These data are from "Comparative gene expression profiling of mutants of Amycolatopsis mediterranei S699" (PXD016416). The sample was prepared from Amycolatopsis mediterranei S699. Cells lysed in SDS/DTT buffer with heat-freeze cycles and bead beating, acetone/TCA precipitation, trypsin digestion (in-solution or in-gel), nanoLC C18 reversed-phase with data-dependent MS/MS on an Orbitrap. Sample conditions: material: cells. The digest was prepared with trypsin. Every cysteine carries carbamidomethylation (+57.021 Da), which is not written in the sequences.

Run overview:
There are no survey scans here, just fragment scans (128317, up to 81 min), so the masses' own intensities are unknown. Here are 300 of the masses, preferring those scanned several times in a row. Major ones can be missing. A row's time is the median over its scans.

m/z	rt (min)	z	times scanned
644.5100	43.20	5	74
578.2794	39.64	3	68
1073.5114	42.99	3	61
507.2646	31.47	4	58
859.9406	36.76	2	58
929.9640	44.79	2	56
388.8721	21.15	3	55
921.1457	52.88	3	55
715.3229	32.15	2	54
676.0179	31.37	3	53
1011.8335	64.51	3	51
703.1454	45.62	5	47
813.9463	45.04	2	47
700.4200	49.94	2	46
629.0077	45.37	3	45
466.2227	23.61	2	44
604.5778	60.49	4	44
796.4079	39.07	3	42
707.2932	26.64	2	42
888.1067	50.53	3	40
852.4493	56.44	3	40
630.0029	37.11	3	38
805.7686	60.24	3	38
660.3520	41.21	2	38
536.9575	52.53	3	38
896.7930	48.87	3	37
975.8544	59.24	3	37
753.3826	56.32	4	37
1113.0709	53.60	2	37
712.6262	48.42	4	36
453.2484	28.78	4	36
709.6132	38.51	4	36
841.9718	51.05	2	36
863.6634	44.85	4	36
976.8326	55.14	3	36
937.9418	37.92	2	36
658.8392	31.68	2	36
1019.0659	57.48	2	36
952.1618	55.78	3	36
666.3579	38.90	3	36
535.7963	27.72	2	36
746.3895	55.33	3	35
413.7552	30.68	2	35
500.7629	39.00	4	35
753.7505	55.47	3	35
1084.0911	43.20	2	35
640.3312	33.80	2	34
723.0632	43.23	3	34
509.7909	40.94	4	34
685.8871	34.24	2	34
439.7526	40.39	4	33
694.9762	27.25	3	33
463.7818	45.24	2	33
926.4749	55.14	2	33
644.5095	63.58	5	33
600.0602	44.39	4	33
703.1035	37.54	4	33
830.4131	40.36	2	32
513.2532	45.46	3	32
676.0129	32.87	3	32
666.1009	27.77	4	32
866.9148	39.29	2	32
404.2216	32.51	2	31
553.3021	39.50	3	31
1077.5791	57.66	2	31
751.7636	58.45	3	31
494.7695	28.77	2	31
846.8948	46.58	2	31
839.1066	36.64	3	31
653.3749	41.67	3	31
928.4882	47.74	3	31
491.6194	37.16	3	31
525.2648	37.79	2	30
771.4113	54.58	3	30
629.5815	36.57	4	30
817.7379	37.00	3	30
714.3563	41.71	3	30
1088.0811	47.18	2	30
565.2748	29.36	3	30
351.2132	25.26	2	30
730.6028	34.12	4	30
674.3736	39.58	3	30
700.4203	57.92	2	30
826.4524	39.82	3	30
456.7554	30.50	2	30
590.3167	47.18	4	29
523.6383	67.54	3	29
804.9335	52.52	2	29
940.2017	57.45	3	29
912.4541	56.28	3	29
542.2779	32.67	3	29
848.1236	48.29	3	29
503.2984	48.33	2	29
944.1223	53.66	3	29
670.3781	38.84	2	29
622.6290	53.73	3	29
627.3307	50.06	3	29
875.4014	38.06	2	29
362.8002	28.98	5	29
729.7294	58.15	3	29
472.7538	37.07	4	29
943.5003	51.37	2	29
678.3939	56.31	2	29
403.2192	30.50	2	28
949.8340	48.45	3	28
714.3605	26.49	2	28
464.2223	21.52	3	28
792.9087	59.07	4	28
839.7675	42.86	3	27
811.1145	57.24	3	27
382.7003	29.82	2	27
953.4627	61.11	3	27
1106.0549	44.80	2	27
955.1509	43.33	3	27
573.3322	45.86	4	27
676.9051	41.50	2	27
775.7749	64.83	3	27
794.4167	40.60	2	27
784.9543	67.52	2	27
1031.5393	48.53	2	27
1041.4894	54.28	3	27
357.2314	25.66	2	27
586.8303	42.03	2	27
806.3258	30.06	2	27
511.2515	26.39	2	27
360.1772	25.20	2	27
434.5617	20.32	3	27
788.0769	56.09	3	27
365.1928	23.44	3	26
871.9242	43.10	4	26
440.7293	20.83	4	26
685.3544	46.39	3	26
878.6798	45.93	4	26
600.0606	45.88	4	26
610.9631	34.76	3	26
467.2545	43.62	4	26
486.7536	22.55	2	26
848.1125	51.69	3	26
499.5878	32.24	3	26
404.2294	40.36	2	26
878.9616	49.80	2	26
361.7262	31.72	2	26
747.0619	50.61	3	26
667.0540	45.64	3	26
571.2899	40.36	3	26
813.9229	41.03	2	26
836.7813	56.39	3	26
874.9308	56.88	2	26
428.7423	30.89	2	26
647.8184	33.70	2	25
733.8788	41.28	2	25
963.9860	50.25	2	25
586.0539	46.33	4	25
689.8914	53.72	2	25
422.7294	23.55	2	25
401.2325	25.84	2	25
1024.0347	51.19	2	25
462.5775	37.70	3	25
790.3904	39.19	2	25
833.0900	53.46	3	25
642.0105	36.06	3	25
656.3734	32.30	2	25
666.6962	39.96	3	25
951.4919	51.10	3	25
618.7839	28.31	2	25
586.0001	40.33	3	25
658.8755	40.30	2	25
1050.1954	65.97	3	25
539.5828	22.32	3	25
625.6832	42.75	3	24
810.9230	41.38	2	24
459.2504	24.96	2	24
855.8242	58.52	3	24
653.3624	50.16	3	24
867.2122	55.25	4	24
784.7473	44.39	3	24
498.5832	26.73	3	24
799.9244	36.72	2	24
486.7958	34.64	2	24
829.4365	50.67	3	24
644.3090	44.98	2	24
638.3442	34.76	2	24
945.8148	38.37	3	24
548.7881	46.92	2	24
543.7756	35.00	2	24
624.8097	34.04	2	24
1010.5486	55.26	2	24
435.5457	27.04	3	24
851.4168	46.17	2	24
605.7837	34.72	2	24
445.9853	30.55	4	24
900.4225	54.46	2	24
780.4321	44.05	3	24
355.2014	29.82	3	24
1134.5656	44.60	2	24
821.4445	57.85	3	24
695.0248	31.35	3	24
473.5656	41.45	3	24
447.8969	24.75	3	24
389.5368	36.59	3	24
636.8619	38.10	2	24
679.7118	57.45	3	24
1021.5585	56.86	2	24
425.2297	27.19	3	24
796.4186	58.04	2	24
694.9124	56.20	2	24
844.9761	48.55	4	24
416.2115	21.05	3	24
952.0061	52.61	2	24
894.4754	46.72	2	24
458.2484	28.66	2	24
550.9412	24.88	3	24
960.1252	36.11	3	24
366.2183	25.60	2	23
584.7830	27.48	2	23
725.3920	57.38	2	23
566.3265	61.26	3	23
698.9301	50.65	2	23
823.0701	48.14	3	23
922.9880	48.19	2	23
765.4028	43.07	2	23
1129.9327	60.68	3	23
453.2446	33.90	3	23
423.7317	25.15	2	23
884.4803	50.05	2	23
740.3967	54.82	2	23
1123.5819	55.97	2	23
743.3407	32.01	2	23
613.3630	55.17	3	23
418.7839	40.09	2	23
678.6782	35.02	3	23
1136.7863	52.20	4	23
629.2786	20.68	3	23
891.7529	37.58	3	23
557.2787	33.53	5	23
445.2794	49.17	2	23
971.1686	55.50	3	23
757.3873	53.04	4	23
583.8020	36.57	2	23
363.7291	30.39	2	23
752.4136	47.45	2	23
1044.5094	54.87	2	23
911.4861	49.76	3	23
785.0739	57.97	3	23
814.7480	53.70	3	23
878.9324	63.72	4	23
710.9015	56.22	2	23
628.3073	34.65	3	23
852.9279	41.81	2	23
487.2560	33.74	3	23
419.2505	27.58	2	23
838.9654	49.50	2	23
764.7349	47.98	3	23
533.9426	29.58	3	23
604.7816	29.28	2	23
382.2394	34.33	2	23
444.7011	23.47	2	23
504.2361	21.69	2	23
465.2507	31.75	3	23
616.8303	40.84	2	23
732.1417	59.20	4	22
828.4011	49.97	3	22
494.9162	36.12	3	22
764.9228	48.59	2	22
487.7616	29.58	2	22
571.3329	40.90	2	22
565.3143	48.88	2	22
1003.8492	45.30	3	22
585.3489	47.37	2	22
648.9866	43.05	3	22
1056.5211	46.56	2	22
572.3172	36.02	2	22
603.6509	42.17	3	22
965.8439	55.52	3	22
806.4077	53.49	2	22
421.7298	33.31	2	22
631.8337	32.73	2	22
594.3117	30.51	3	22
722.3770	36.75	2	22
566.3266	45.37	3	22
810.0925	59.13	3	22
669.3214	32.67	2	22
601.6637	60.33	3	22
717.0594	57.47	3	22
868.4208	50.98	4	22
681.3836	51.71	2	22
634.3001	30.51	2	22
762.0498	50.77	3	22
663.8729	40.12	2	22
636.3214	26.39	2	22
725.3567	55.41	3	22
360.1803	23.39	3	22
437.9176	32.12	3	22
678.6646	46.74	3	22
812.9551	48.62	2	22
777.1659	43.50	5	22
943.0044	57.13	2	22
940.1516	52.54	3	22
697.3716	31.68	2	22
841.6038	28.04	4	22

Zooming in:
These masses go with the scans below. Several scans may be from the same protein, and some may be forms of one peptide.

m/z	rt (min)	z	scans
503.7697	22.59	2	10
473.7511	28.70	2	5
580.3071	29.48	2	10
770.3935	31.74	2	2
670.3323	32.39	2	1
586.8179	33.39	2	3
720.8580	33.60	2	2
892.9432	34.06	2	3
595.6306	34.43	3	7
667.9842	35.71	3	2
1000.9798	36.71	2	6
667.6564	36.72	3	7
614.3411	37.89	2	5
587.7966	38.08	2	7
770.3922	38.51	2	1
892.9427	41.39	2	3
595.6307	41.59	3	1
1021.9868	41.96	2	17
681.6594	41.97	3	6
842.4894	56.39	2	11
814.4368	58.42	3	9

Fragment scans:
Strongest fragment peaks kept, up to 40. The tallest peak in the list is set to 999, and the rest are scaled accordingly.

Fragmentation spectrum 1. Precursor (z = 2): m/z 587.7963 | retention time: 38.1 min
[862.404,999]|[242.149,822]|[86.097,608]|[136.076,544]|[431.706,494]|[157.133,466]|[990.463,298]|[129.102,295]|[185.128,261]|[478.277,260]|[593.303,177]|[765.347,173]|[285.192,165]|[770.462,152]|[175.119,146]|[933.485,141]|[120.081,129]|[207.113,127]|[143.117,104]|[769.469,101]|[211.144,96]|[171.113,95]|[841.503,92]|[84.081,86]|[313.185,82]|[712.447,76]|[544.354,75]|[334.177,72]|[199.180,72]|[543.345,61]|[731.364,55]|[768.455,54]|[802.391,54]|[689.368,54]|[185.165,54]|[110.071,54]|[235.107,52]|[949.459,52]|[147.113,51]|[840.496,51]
Interpreted peaks:
immonium L/I 86.10
immonium F 120.08
int. LG-CO 143.12
a2 157.13
int. LG 171.11
y1 175.12
b2 185.13
b3 242.15
a4 285.19
b4 313.19
y8 2+ 431.71
y4 478.28
y5 593.30
y7 765.35
y8 862.40
y10 990.46
Peptide call: ALGAPGDDGVFR, 99%

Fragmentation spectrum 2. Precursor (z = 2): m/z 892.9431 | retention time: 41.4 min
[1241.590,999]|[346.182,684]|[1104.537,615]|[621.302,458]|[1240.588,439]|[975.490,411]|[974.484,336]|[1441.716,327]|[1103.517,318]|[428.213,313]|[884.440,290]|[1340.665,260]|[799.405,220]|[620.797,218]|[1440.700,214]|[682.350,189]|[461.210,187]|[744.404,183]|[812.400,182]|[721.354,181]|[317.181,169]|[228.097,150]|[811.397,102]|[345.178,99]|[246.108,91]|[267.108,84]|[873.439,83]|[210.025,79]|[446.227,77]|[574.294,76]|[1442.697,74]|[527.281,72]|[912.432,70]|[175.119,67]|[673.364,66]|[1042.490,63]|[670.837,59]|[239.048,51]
Interpreted peaks:
y1 175.12
b3-H2O 228.10
b3 246.11
int. HE 267.11
a4 317.18
b4 345.18
y3 346.18
b5-H2O 428.21
b5 446.23
y4 461.21
b6-H2O 527.28
y5 574.29
y11 2+ 620.80
y6 673.36
b7 682.35
y7 744.40
b8 811.40
y8 873.44
p-NH3 2+ 884.44
b9 912.43
y9 974.48
y9 iso1 975.49
y10 1103.52
y11 1240.59
y13 1440.70
y13 iso1 1441.72
Peptide call: STGVTVHETEAVIDNGR, 99%

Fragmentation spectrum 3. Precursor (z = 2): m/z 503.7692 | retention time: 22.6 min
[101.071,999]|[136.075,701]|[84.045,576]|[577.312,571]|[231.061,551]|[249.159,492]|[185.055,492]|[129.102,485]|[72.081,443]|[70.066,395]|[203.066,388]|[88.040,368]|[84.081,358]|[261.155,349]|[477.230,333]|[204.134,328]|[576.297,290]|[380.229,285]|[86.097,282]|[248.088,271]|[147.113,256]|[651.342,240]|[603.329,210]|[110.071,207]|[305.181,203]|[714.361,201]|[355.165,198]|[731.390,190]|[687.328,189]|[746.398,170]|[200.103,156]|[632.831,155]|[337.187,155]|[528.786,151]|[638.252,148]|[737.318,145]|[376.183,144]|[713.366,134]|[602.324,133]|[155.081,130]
Interpreted peaks:
immonium Q-NH3 84.05
immonium K-NH3 84.08
immonium L/I 86.10
immonium Q 101.07
y1-H2O 129.10
immonium Y 136.08
y1 147.11
a2 249.16
y6 602.32
y7-NH3 713.37
Peptide call: YLQAQGQAK, 90%

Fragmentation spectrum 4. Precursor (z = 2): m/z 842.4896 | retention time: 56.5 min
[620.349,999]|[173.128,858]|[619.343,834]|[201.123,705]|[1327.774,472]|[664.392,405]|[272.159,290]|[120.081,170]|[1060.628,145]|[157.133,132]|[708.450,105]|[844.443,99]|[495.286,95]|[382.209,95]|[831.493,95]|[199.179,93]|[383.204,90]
Interpreted peaks:
immonium F 120.08
a2 173.13
b2 201.12
b3 272.16
int. PGLN 382.21
y5 619.34
y7 831.49
Peptide call: TVASPGLNILVPFLDK, 90%

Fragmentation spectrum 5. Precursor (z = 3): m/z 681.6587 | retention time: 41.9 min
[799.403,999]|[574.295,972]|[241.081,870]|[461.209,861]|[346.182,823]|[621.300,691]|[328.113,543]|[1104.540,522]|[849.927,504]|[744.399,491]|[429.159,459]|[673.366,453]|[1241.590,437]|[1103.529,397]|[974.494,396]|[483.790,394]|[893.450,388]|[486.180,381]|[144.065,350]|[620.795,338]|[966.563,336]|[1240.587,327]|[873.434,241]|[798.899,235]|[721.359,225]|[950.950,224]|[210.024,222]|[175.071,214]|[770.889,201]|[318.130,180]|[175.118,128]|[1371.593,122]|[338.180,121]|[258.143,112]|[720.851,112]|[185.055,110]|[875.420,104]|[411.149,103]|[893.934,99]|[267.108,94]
Against scan 2, the neutral mass is about 258.08 Da heavier. Shared peaks include scan 2's y5, y6, y7, y8, y9, y10, y11 and y11 2+.
Interpreted peaks:
b1 144.07
y1 175.12
b2-H2O 241.08
int. TGV 258.14
int. HE 267.11
a3 318.13
b3-H2O 328.11
int. TVH 338.18
y3 346.18
b4-H2O 429.16
y4 461.21
b5-H2O 486.18
y5 574.30
y11 2+ 620.80
y6 673.37
y13 2+ 720.85
y7 744.40
y15 2+ 798.90
y8 873.43
y9 974.49
y10 1103.53
y10 iso1 1104.54
y11 1240.59
y11 iso1 1241.59
Peptide call: [Acetyl]-TDSTGVTVHETEAVIDNGR, 99%

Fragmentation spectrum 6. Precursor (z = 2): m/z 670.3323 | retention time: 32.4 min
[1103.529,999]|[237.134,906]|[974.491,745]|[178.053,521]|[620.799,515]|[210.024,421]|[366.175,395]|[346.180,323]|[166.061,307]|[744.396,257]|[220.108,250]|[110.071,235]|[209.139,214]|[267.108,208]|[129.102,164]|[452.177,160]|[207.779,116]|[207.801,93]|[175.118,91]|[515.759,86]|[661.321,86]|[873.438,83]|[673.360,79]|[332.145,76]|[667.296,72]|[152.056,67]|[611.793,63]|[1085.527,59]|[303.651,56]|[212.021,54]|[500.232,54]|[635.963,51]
Against scan 2, this peptide measures about 445.22 Da lighter. Recurring here: scan 2's y1, y3, y6, y7, y8, y9, y10 and y11 2+. Shifted by that mass: that scan's b7 to 237.13 (b2 here), b8 to 366.18 (b3 here).
Interpreted peaks:
immonium H 110.07
y1 175.12
a2 209.14
b2 237.13
int. HE 267.11
y3 346.18
b3 366.18
y11-H2O 2+ 611.79
y11 2+ 620.80
p-H2O 2+ 661.32
b6 667.30
y6 673.36
y7 744.40
y8 873.44
y9 974.49
y10-H2O 1085.53
y10 1103.53
Peptide call: VHETEAVIDNGR, 99%

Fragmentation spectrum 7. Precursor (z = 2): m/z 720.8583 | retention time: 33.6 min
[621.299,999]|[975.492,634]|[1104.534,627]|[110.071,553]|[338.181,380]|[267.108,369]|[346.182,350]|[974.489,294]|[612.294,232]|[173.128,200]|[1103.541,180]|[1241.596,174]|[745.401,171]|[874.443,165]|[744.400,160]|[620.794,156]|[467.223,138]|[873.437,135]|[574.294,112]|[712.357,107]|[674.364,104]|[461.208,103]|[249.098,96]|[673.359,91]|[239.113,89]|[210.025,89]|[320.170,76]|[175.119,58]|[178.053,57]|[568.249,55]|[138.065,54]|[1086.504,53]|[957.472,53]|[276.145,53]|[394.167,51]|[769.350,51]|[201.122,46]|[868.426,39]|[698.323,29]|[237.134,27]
Compared with scan 6, the neutral mass is about 101.05 Da heavier. The peaks in common include scan 6's y1, y3, y6, y7, y8, y9, y10 and y11 2+. Shifted by that mass: that scan's b2 to 338.18 (b3 here), b3 to 467.22 (b4 here).
Interpreted peaks:
immonium H 110.07
a2 173.13
y1 175.12
b2 201.12
int. VH 237.13
int. HE-CO 239.11
int. HE-H2O 249.10
int. HE 267.11
b3-H2O 320.17
b3 338.18
y3 346.18
y4 461.21
b4 467.22
y5 574.29
y11 2+ 620.79
y6 673.36
y7 744.40
y8 873.44
y9-NH3 957.47
y9 974.49
y10-NH3 1086.50
y10 1103.54
Peptide call: TVHETEAVIDNGR, 99%

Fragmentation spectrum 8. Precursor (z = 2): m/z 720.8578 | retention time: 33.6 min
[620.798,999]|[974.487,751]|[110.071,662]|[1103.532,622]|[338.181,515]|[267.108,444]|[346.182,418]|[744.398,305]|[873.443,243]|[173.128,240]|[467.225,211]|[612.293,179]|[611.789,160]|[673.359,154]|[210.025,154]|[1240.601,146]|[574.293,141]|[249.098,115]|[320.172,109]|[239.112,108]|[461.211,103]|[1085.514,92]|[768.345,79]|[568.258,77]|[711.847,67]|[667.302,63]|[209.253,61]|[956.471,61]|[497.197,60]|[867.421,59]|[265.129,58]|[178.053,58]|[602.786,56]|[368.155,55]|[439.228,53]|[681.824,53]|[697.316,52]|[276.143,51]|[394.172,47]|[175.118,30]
Same precursor as scan 7 and at about the same time. The peaks in common include scan 7's y4, y5, y6, y7, y8, y9, y10 and y11 2+.
Interpreted peaks:
immonium H 110.07
a2 173.13
y1 175.12
int. HE-CO 239.11
int. HE-H2O 249.10
int. HE 267.11
b3-H2O 320.17
b3 338.18
y3 346.18
int. HET 368.16
a4 439.23
y4 461.21
b4 467.23
int. HETE 497.20
y5 574.29
y11-H2O 2+ 611.79
y11-H2O 2+ iso1 612.29
y11 2+ 620.80
y6 673.36
b6 697.32
p-H2O 2+ 711.85
y7 744.40
b7 768.35
b8 867.42
y8 873.44
y9-H2O 956.47
y9 974.49
y10-H2O 1085.51
y10 1103.53
y11 1240.60
Peptide call: TVHETEAVIDNGR, 99%

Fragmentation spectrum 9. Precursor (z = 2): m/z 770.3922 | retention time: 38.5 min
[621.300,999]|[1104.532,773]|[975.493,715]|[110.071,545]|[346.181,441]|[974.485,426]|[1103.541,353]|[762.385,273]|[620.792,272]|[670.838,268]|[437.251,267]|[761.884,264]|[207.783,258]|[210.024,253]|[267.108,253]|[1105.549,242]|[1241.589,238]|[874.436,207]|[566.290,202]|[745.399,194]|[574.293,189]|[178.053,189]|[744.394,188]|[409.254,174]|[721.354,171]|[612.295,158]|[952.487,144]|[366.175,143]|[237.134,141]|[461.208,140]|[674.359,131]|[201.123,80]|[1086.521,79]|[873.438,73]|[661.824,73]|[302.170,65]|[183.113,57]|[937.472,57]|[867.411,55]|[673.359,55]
Compared with scan 7, the neutral mass is about 99.07 Da heavier. Shared peaks include scan 7's y3, y4, y5, y6, y7, y8, y9 and y11 2+. Moved by the same mass: that scan's b3 to 437.25 (b4 here), b4 to 566.29 (b5 here).
Interpreted peaks:
immonium H 110.07
b2-H2O 183.11
b2 201.12
y3 346.18
int. VHE 366.18
a4 409.25
b4 437.25
y4 461.21
b5 566.29
y5 574.29
y11 2+ 620.79
y12-NH3 2+ 661.82
y6 673.36
y7 744.39
b8 867.41
y8 873.44
y9 974.49
Peptide call: VTVHETEAVIDNGR, 99%

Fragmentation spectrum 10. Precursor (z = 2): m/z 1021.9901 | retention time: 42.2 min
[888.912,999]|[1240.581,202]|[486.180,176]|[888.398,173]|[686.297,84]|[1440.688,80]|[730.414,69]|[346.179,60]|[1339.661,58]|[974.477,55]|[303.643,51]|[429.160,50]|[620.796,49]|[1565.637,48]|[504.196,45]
Same neutral mass as scan 5, at another charge and at about the same time. Recurring here: scan 5's y3, y9, y11 and y11 2+.
Interpreted peaks:
y3 346.18
b4-H2O 429.16
b5-H2O 486.18
b5 504.20
y11 2+ 620.80
b7-H2O 686.30
y9 974.48
y11 1240.58
y12 1339.66
y13 1440.69
Peptide call: [Acetyl]-TDSTGVTVHETEAVIDNGR, 90%

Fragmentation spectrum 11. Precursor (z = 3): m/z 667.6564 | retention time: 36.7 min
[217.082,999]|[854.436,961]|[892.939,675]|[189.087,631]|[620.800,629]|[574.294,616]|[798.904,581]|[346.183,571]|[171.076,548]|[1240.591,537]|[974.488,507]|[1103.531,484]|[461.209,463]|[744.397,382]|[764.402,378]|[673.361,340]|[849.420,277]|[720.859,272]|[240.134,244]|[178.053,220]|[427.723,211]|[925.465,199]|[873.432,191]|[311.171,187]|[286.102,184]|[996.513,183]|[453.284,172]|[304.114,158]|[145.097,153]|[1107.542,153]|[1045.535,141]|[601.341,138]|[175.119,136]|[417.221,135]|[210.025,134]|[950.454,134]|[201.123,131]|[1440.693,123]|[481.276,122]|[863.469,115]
Compared with scan 5, the neutral mass is about 42.01 Da lighter. The peaks in common include scan 5's y7, y8, y9, y10, y11, y11 2+, y13 2+ and y15 2+.
Interpreted peaks:
y1 175.12
a2 189.09
int. VT 201.12
b2 217.08
b3-H2O 286.10
b3 304.11
y3 346.18
y4 461.21
y5 574.29
y11 2+ 620.80
y6 673.36
y13 2+ 720.86
y7 744.40
y15 2+ 798.90
y16 2+ 849.42
y8 873.43
y17 2+ 892.94
y18 2+ 950.45
y9 974.49
y10 1103.53
y11 1240.59
y13 1440.69
Peptide call: TDSTGVTVHETEAVIDNGR, 99%
Looks chimeric with: EVDEVYAIGANR [z=2] - y4 417.22, y6 601.34, y7 764.40, y8 863.47, y10 1107.54

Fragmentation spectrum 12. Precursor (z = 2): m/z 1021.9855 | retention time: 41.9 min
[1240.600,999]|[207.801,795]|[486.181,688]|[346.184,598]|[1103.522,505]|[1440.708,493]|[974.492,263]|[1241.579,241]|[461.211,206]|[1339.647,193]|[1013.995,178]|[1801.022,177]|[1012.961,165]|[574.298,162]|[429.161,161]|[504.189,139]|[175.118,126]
The same neutral mass as scan 5, in a different charge state and at about the same time. The peaks in common include that scan's y1, y3, y4, y5, y9, y10 and y11.
Interpreted peaks:
y1 175.12
y3 346.18
b4-H2O 429.16
y4 461.21
b5-H2O 486.18
b5 504.19
y5 574.30
y9 974.49
p-H2O 2+ 1012.96
y10 1103.52
y11 1240.60
y12 1339.65
y13 1440.71
Peptide call: [Acetyl]-TDSTGVTVHETEAVIDNGR, 99%

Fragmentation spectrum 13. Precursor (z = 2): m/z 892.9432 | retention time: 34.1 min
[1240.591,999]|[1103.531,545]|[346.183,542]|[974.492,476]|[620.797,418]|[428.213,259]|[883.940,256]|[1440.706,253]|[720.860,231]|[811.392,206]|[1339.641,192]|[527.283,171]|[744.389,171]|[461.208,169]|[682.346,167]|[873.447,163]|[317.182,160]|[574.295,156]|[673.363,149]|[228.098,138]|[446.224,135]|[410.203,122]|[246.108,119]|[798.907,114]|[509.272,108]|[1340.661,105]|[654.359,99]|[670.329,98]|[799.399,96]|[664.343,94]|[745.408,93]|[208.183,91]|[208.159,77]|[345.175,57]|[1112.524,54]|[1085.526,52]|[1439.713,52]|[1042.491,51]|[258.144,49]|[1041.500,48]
Same precursor as scan 2, but 7 min earlier. Shared peaks include that scan's y6, y7, y8, y9, y10, y11, y11 2+ and y13.
Interpreted peaks:
b3-H2O 228.10
b3 246.11
int. TGV 258.14
a4 317.18
b4 345.18
y3 346.18
b5-H2O 428.21
b5 446.22
y4 461.21
b6-H2O 527.28
y5 574.30
y11 2+ 620.80
a7 654.36
b7-H2O 664.34
y12 2+ 670.33
y6 673.36
b7 682.35
y13 2+ 720.86
y7 744.39
y15 2+ 798.91
b8 811.39
y8 873.45
p-H2O 2+ 883.94
y9 974.49
b10 1041.50
y10-H2O 1085.53
y10 1103.53
b11 1112.52
y11 1240.59
y12 1339.64
b14 1439.71
y13 1440.71
Peptide call: STGVTVHETEAVIDNGR, 99%

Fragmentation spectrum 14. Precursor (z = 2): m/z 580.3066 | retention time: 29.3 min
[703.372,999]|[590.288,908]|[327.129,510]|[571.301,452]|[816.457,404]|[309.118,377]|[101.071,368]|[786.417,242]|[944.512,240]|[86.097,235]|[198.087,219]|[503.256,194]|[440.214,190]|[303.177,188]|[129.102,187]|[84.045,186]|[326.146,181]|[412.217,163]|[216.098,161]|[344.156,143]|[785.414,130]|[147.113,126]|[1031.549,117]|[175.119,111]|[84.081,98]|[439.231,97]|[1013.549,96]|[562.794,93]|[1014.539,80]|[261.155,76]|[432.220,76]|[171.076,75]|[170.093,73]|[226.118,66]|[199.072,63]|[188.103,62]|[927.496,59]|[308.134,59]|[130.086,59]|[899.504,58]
Interpreted peaks:
immonium E-H2O 84.05
immonium L/I 86.10
a1 101.07
y1 175.12
a2 188.10
b2-H2O 198.09
b2-NH3 199.07
b2 216.10
y3 303.18
b3-H2O 326.15
b3-NH3 327.13
b3 344.16
y4 432.22
b4-H2O 439.23
b4-NH3 440.21
y5 503.26
p-H2O 2+ 571.30
y6 590.29
y7 703.37
y8 816.46
y9-NH3 927.50
y9 944.51
y10 1031.55
Peptide call: QSQILSAEGAR, 99%

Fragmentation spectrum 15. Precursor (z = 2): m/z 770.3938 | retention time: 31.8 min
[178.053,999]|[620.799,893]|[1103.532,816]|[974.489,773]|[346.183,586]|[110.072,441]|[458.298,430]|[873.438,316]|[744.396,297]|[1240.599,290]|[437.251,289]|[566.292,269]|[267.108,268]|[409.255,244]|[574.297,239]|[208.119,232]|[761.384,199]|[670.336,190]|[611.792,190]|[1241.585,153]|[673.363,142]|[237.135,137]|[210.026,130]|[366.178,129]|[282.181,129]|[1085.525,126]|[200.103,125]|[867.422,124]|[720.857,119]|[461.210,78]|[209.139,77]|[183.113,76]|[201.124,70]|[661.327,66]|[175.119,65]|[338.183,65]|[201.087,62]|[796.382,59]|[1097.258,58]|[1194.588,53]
The same precursor as scan 9, but 7 min earlier. The peaks in common include scan 9's y3, y4, y5, y6, y7, y8, y9 and y11 2+.
Interpreted peaks:
immonium H 110.07
y1 175.12
b2-H2O 183.11
int. EA 201.09
b2 201.12
int. VH-CO 209.14
int. VH 237.14
int. HE 267.11
b3-H2O 282.18
int. TVH 338.18
y3 346.18
int. VHE 366.18
a4 409.26
b4 437.25
y4 461.21
b5 566.29
y5 574.30
y11-H2O 2+ 611.79
y11 2+ 620.80
y12-H2O 2+ 661.33
y12 2+ 670.34
y6 673.36
y13 2+ 720.86
y7 744.40
p-H2O 2+ 761.38
b7 796.38
b8 867.42
y8 873.44
y9 974.49
y10-H2O 1085.53
y10 1103.53
b11 1194.59
y11 1240.60
Peptide call: VTVHETEAVIDNGR, 99%

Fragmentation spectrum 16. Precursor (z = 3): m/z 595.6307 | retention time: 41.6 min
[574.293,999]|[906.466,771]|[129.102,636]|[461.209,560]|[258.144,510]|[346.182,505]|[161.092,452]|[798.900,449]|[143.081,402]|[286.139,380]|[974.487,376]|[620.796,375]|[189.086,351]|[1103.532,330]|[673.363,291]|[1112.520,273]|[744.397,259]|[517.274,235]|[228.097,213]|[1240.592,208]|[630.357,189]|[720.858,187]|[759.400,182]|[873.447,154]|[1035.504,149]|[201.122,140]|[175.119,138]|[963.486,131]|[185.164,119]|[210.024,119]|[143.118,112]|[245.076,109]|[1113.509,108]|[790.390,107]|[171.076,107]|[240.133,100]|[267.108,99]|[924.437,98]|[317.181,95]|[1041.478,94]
Same neutral mass as scan 2, at another charge and at about the same time. Recurring here: that scan's y5, y6, y7, y8, y9, y10, y11 and y11 2+.
Interpreted peaks:
a2 161.09
b2-H2O 171.08
y1 175.12
b2 189.09
int. VT 201.12
b3-H2O 228.10
int. TGV-H2O 240.13
int. TGV 258.14
int. HE 267.11
y3 346.18
y4 461.21
y5 574.29
y11 2+ 620.80
y6 673.36
y13 2+ 720.86
y7 744.40
y15-NH3 2+ 790.39
y15 2+ 798.90
y8 873.45
y9 974.49
b10 1041.48
y10 1103.53
b11 1112.52
y11 1240.59
Peptide call: STGVTVHETEAVIDNGR, 99%

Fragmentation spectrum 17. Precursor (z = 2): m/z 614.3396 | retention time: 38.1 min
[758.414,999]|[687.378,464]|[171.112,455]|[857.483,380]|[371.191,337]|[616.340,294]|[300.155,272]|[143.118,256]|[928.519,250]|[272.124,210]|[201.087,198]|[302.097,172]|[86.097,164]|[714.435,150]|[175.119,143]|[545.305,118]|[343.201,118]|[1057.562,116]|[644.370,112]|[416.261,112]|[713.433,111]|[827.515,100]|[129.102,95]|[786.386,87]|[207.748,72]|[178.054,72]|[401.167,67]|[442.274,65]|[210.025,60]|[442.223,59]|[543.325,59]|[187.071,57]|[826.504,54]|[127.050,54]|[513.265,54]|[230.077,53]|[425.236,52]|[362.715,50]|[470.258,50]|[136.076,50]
Interpreted peaks:
a2 143.12
b2 171.11
y1 175.12
int. AE 201.09
int. AEA 272.12
b3 300.16
b4 371.19
y4 416.26
b5 470.26
y5 545.31
y6 616.34
y7 687.38
y8 758.41
y9 857.48
y10 928.52
y11 1057.56
Peptide call: VAEAVAAAEAVAR, 99%

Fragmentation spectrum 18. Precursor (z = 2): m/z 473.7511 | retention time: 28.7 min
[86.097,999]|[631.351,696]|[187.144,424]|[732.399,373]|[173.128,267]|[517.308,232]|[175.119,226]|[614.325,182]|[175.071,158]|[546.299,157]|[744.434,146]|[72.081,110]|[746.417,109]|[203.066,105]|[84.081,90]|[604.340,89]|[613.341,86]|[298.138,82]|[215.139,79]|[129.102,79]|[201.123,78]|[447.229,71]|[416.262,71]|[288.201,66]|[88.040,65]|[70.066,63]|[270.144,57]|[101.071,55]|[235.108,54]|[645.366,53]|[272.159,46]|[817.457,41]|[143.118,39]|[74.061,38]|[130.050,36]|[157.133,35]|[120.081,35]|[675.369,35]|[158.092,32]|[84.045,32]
Interpreted peaks:
immonium T 74.06
immonium Q-NH3 84.05
immonium L/I 86.10
a1 88.04
immonium Q 101.07
y1-NH3 158.09
a2 175.07
y1 175.12
b2 203.07
y2 288.20
b3-H2O 298.14
y3 416.26
y4 517.31
y5-H2O 613.34
y5-NH3 614.33
y5 631.35
y6 744.43
Peptide call: DSINTQLR, 99%
Looks chimeric with: SLTVVTNGR [z=2] - b2 201.12, y4 447.23, y5 546.30, y6 645.37, y7 746.42

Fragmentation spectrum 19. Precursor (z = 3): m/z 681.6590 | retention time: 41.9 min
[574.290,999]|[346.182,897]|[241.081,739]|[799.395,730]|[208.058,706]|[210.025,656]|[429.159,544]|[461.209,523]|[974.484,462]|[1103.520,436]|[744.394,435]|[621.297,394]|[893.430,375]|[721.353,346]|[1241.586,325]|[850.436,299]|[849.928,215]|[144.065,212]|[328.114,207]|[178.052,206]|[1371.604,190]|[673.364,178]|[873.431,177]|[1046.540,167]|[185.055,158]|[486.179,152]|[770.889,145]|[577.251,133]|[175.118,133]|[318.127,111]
The same precursor as scan 5 and at about the same time. Recurring here: scan 5's y3, y4, y5, y6, y7, y8, y9 and y10.
Interpreted peaks:
b1 144.07
y1 175.12
b2-H2O 241.08
a3 318.13
b3-H2O 328.11
y3 346.18
b4-H2O 429.16
y4 461.21
b5-H2O 486.18
y5 574.29
y6 673.36
y7 744.39
y8 873.43
y9 974.48
y10 1103.52
Peptide call: [Acetyl]-TDSTGVTVHETEAVIDNGR, 99%

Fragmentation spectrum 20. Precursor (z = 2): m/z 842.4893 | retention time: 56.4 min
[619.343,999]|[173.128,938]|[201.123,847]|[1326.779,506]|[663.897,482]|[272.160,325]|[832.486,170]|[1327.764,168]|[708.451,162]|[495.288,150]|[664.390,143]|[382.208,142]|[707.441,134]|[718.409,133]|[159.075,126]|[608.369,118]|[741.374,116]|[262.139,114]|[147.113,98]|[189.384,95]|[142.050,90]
Same precursor as scan 4 and at about the same time. Recurring here: that scan's b2, b3 and y5.
Interpreted peaks:
y1 147.11
int. AS 159.08
a2 173.13
b2 201.12
y2 262.14
b3 272.16
int. PGLN 382.21
int. PGLNI 495.29
y5 619.34
y6 718.41
Peptide call: TVASPGLNILVPFLDK, 90%

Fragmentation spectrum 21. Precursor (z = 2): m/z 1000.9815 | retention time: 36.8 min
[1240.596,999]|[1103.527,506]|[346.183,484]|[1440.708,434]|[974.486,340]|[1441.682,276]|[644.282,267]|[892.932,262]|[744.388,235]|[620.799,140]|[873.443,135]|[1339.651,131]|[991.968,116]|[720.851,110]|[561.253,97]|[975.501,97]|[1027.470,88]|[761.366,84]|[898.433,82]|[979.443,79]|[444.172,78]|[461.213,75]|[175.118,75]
Same neutral mass as scan 11, in a different charge state and at about the same time. Recurring here: scan 11's y8, y9, y10, y11, y11 2+, y13, y13 2+ and y17 2+.
Interpreted peaks:
y1 175.12
y3 346.18
b5-H2O 444.17
y4 461.21
b6 561.25
y11 2+ 620.80
b7-H2O 644.28
y13 2+ 720.85
y7 744.39
b8 761.37
y8 873.44
y17 2+ 892.93
b9 898.43
y9 974.49
p-H2O 2+ 991.97
b10 1027.47
y10 1103.53
y11 1240.60
y12 1339.65
y13 1440.71
Peptide call: TDSTGVTVHETEAVIDNGR, 99%

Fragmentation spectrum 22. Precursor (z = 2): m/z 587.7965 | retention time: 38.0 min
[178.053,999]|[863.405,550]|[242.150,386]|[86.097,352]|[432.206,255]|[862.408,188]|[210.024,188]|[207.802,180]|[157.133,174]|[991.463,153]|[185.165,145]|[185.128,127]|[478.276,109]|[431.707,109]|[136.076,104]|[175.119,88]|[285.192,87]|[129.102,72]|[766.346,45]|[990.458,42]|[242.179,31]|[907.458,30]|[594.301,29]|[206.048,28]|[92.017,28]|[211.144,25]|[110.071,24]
The same precursor as scan 1 and at about the same time. Recurring here: that scan's b2, b3, y1, y4, y8, y8 2+ and y10.
Interpreted peaks:
immonium L/I 86.10
a2 157.13
y1 175.12
b2 185.13
b3 242.15
y8 2+ 431.71
y4 478.28
y8 862.41
y10 990.46
Peptide call: ALGAPGDDGVFR, 90%

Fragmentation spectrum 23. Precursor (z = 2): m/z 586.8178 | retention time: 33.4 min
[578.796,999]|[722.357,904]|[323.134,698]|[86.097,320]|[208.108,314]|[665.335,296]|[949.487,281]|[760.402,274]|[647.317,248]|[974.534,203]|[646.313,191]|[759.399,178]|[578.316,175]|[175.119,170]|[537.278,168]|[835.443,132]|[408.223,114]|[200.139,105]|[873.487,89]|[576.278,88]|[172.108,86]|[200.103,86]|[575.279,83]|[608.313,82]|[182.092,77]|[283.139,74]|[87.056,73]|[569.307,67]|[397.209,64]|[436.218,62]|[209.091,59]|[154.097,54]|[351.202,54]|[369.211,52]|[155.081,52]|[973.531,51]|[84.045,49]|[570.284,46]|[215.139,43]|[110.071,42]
Interpreted peaks:
immonium E-H2O 84.05
immonium L/I 86.10
a2 172.11
y1 175.12
b2-H2O 182.09
b2 200.10
b3-H2O 283.14
b4-NH3 397.21
y5 575.28
y6 646.31
y7 759.40
y9 973.53
Peptide call: QATILAAEAER, 99%
Looks chimeric with: QPNLGGAGGFTR [z=2] - y5 537.28, y6 608.31, y7 665.34, y8 722.36, y9 835.44, y10 949.49

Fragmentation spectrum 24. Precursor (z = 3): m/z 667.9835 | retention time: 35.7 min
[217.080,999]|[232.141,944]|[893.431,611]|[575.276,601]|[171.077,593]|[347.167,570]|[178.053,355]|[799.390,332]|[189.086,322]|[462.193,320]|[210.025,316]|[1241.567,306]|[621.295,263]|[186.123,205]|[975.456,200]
Against scan 21, the neutral mass is about 0.98 Da heavier. Shifted by that mass, divided by the ion's charge: that scan's y3 to 347.17, y4 to 462.19, y9 to 975.46, y11 to 1241.57, y11 2+ to 621.30.
Interpreted peaks:
a2 189.09
b2 217.08
y2 232.14
y3 347.17
y4 462.19
y5 575.28
y11 2+ 621.30
y15 2+ 799.39
y17 2+ 893.43
y9 975.46
y11 1241.57
Peptide call: TDSTGVTVHETEAVIDN[Deamidated]GR, 90%

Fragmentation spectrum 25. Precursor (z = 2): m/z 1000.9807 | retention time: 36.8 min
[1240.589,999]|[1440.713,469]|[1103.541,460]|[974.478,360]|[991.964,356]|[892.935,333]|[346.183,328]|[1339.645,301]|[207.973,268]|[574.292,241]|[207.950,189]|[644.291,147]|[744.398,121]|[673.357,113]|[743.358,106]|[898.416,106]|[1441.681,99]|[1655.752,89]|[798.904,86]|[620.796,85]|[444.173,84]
The same neutral mass as scan 11, at another charge and at about the same time. Shared peaks include scan 11's y7, y9, y10, y11, y11 2+, y13, y15 2+ and y17 2+.
Interpreted peaks:
y3 346.18
b5-H2O 444.17
y5 574.29
y11 2+ 620.80
b7-H2O 644.29
y6 673.36
b8-H2O 743.36
y7 744.40
y15 2+ 798.90
y17 2+ 892.94
b9 898.42
y9 974.48
p-H2O 2+ 991.96
y10 1103.54
y11 1240.59
y12 1339.65
y13 1440.71
b16 1655.75
Peptide call: TDSTGVTVHETEAVIDNGR, 99%

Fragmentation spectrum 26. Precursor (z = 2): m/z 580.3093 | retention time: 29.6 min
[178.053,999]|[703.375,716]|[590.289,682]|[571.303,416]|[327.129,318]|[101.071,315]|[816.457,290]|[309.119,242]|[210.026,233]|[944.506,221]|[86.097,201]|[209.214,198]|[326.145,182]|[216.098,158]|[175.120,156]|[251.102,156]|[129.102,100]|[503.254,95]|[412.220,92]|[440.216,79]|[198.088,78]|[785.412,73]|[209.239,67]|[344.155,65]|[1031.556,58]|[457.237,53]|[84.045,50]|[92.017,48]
Same precursor as scan 14 and at about the same time. Shared peaks include that scan's b3, y1, y5, y6, y7, y8, y9 and y10.
Interpreted peaks:
immonium E-H2O 84.05
immonium L/I 86.10
a1 101.07
y1 175.12
b2-H2O 198.09
b2 216.10
b3-H2O 326.15
b3-NH3 327.13
b3 344.16
b4-NH3 440.22
b4 457.24
y5 503.25
p-H2O 2+ 571.30
y6 590.29
y7 703.38
y8 816.46
y9 944.51
y10 1031.56
Peptide call: QSQILSAEGAR, 99%

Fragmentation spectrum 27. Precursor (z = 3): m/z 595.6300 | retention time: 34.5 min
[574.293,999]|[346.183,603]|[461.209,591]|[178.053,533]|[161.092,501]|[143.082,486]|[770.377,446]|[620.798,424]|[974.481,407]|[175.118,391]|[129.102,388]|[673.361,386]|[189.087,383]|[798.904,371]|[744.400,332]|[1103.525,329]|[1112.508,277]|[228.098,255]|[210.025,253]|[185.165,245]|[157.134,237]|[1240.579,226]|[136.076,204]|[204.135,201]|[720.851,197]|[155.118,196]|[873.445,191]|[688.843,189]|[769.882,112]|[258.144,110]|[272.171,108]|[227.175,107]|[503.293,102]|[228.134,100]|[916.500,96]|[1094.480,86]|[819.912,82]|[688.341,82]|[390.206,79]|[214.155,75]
Same precursor as scan 16, but 7 min earlier. Recurring here: that scan's y7, y8, y9, y10, y11, y11 2+, y13 2+ and y15 2+.
Interpreted peaks:
a2 161.09
y1 175.12
b2 189.09
b3-H2O 228.10
int. TGV 258.14
y3 346.18
y4 461.21
y5 574.29
y11 2+ 620.80
y6 673.36
y13 2+ 720.85
y7 744.40
y14 2+ 770.38
y15 2+ 798.90
y8 873.45
y9 974.48
y10 1103.53
b11 1112.51
y11 1240.58
Peptide call: STGVTVHETEAVIDNGR, 99%

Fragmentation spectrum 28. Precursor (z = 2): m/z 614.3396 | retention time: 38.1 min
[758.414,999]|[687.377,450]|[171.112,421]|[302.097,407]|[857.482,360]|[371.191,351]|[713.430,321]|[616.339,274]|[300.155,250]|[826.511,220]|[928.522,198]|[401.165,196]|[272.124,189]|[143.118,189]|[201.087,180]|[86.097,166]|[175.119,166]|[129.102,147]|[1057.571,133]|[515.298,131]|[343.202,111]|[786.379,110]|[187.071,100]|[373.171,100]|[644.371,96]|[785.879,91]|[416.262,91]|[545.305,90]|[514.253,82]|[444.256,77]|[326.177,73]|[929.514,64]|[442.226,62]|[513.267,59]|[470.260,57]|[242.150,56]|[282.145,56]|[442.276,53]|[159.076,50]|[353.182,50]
The same precursor as scan 17 and at about the same time. Shared peaks include scan 17's y4, y5, y6, y7, y8, y9, y10 and y11.
Interpreted peaks:
a2 143.12
b2 171.11
y1 175.12
int. AE 201.09
int. AVA 242.15
int. AEA 272.12
b3-H2O 282.15
b3 300.16
b4-H2O 353.18
b4 371.19
y4 416.26
b5 470.26
y5 545.31
y6 616.34
y7 687.38
y8 758.41
y9 857.48
y10 928.52
y11 1057.57
Peptide call: VAEAVAAAEAVAR, 99%
Looks chimeric with: DADVIVVATPAR [z=2] - b2 187.07, b3 302.10, b4 401.17, y4 444.26, b5 514.25, y7 713.43, y8 826.51

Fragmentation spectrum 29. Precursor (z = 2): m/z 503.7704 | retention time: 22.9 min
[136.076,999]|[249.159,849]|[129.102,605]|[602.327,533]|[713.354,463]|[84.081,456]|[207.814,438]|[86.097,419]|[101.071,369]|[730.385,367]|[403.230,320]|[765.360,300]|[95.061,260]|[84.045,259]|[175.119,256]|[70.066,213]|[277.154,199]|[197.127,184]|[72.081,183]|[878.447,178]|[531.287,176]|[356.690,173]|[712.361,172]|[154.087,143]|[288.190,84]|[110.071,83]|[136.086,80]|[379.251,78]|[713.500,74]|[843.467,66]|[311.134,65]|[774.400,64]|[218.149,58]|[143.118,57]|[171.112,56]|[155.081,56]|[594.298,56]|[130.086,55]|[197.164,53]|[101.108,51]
Interpreted peaks:
immonium Q-NH3 84.05
immonium K-NH3 84.08
immonium L/I 86.10
immonium Q 101.07
immonium K 101.11
y1-H2O 129.10
y1-NH3 130.09
immonium Y 136.08
y2 218.15
a2 249.16
b2 277.15
y4 403.23
y5 531.29
y6 602.33
y7-NH3 713.35
y7 730.39
y8 843.47
Peptide call: YLQAQGQAK, 99%

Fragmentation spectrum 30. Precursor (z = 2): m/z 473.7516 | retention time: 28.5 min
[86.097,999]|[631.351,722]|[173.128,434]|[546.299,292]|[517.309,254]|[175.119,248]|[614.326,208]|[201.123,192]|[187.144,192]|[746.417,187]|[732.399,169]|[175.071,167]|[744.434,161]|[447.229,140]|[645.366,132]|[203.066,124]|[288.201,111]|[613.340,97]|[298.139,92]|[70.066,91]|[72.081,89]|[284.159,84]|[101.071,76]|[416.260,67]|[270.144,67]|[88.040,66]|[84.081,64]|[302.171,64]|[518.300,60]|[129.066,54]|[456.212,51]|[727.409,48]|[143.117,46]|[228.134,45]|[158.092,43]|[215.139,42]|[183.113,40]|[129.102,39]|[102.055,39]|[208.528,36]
The same precursor as scan 18 and at about the same time. Shared peaks include scan 18's b2, y1, y2, y3, y4, y5 and y6.
Interpreted peaks:
immonium L/I 86.10
a1 88.04
immonium Q 101.07
y1-NH3 158.09
a2 175.07
y1 175.12
b2 203.07
int. IN 228.13
y2 288.20
b3-H2O 298.14
y3 416.26
y4 517.31
y5-H2O 613.34
y5-NH3 614.33
y5 631.35
y6-NH3 727.41
y6 744.43
Peptide call: DSINTQLR, 99%
Looks chimeric with: SLTVVTNGR [z=2] - b2 201.12, b3 302.17, y4 447.23, y5 546.30, y6 645.37, y7 746.42

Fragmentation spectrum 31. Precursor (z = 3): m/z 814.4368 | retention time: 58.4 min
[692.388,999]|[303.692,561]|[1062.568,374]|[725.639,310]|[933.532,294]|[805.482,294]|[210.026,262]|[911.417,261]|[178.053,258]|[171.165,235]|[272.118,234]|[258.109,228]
Interpreted peaks:
int. EQ 258.11
y6 692.39
y7 805.48
y8 933.53
y9 1062.57
Peptide call: AAVYEISNYIVGVEQLTTTTLR, 60%

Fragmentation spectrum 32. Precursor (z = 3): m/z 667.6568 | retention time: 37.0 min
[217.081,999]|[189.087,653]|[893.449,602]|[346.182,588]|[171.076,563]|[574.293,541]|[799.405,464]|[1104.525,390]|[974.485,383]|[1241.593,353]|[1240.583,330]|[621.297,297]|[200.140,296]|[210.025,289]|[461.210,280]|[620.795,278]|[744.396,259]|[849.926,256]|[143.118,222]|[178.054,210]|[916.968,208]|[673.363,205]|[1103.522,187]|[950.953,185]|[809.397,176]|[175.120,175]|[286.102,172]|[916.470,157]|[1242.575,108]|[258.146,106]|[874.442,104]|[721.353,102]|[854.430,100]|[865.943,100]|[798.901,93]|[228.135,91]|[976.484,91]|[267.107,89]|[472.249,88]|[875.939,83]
The same neutral mass as scan 21, in a different charge state and at about the same time. The peaks in common include scan 21's y1, y3, y4, y7, y9, y10, y11 and y11 2+.
Interpreted peaks:
y1 175.12
a2 189.09
b2 217.08
int. TGV 258.15
int. HE 267.11
b3-H2O 286.10
y3 346.18
y4 461.21
y5 574.29
y11 2+ 620.80
y11 2+ iso1 621.30
y6 673.36
y7 744.40
y15 2+ 798.90
y9 974.49
y10 1103.52
y11 1240.58
y11 iso1 1241.59
Peptide call: TDSTGVTVHETEAVIDNGR, 99%

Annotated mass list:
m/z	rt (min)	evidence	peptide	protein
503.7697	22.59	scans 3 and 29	YLQAQGQAK	Band 7 domain-containing protein (A0A9R0NZ31)
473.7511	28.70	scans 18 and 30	DSINTQLR	Band 7 domain-containing protein (A0A9R0NZ31)
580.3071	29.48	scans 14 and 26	QSQILSAEGAR	Band 7 domain-containing protein (A0A9R0NZ31)
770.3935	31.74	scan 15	VTVHETEAVIDNGR	pnp
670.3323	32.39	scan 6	VHETEAVIDNGR	pnp
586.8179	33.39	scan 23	QATILAAEAER	Band 7 domain-containing protein (A0A9R0NZ31)
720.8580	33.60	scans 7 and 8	TVHETEAVIDNGR	pnp
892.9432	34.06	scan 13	STGVTVHETEAVIDNGR	pnp
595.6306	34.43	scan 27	STGVTVHETEAVIDNGR	pnp
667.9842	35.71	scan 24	TDSTGVTVHETEAVIDN[Deamidated]GR	pnp
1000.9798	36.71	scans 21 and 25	TDSTGVTVHETEAVIDNGR	pnp
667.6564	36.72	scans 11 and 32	TDSTGVTVHETEAVIDNGR	pnp
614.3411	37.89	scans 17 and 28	VAEAVAAAEAVAR	Band 7 domain-containing protein (A0A9R0NZ31)
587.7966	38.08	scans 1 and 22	ALGAPGDDGVFR	Band 7 domain-containing protein (A0A9R0NZ31)
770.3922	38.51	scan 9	VTVHETEAVIDNGR	pnp
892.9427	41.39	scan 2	STGVTVHETEAVIDNGR	pnp
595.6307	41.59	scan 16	STGVTVHETEAVIDNGR	pnp
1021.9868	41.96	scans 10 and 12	[Acetyl]-TDSTGVTVHETEAVIDNGR	pnp
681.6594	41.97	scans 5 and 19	[Acetyl]-TDSTGVTVHETEAVIDNGR	pnp
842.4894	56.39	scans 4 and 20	TVASPGLNILVPFLDK	Band 7 domain-containing protein (A0A9R0NZ31)
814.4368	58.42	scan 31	AAVYEISNYIVGVEQLTTTTLR (uncertain)	Band 7 domain-containing protein (A0A9R0NZ31), if the peptide is right

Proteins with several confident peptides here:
- Scans 1, 3, 4, 14, 17, 18, 20, 22, 23, 26, 28, 29 and 30: 7 peptides of Band 7 domain-containing protein (RAM_23770, A0A9R0NZ31). These scans cover residues 43-58, 137-144, 209-230, 245-253, 308-319 and 351-363 of its 473 residues. Scan 31 may belong here too.
- Scans 2, 5, 6, 7, 8, 9, 10, 11, 12, 13, 15, 16, 19, 21, 24, 25, 27 and 32: 5 peptides of Polyribonucleotide nucleotidyltransferase (pnp, A0A9R0UBP2). These scans cover residues 2-20 of its 753 residues.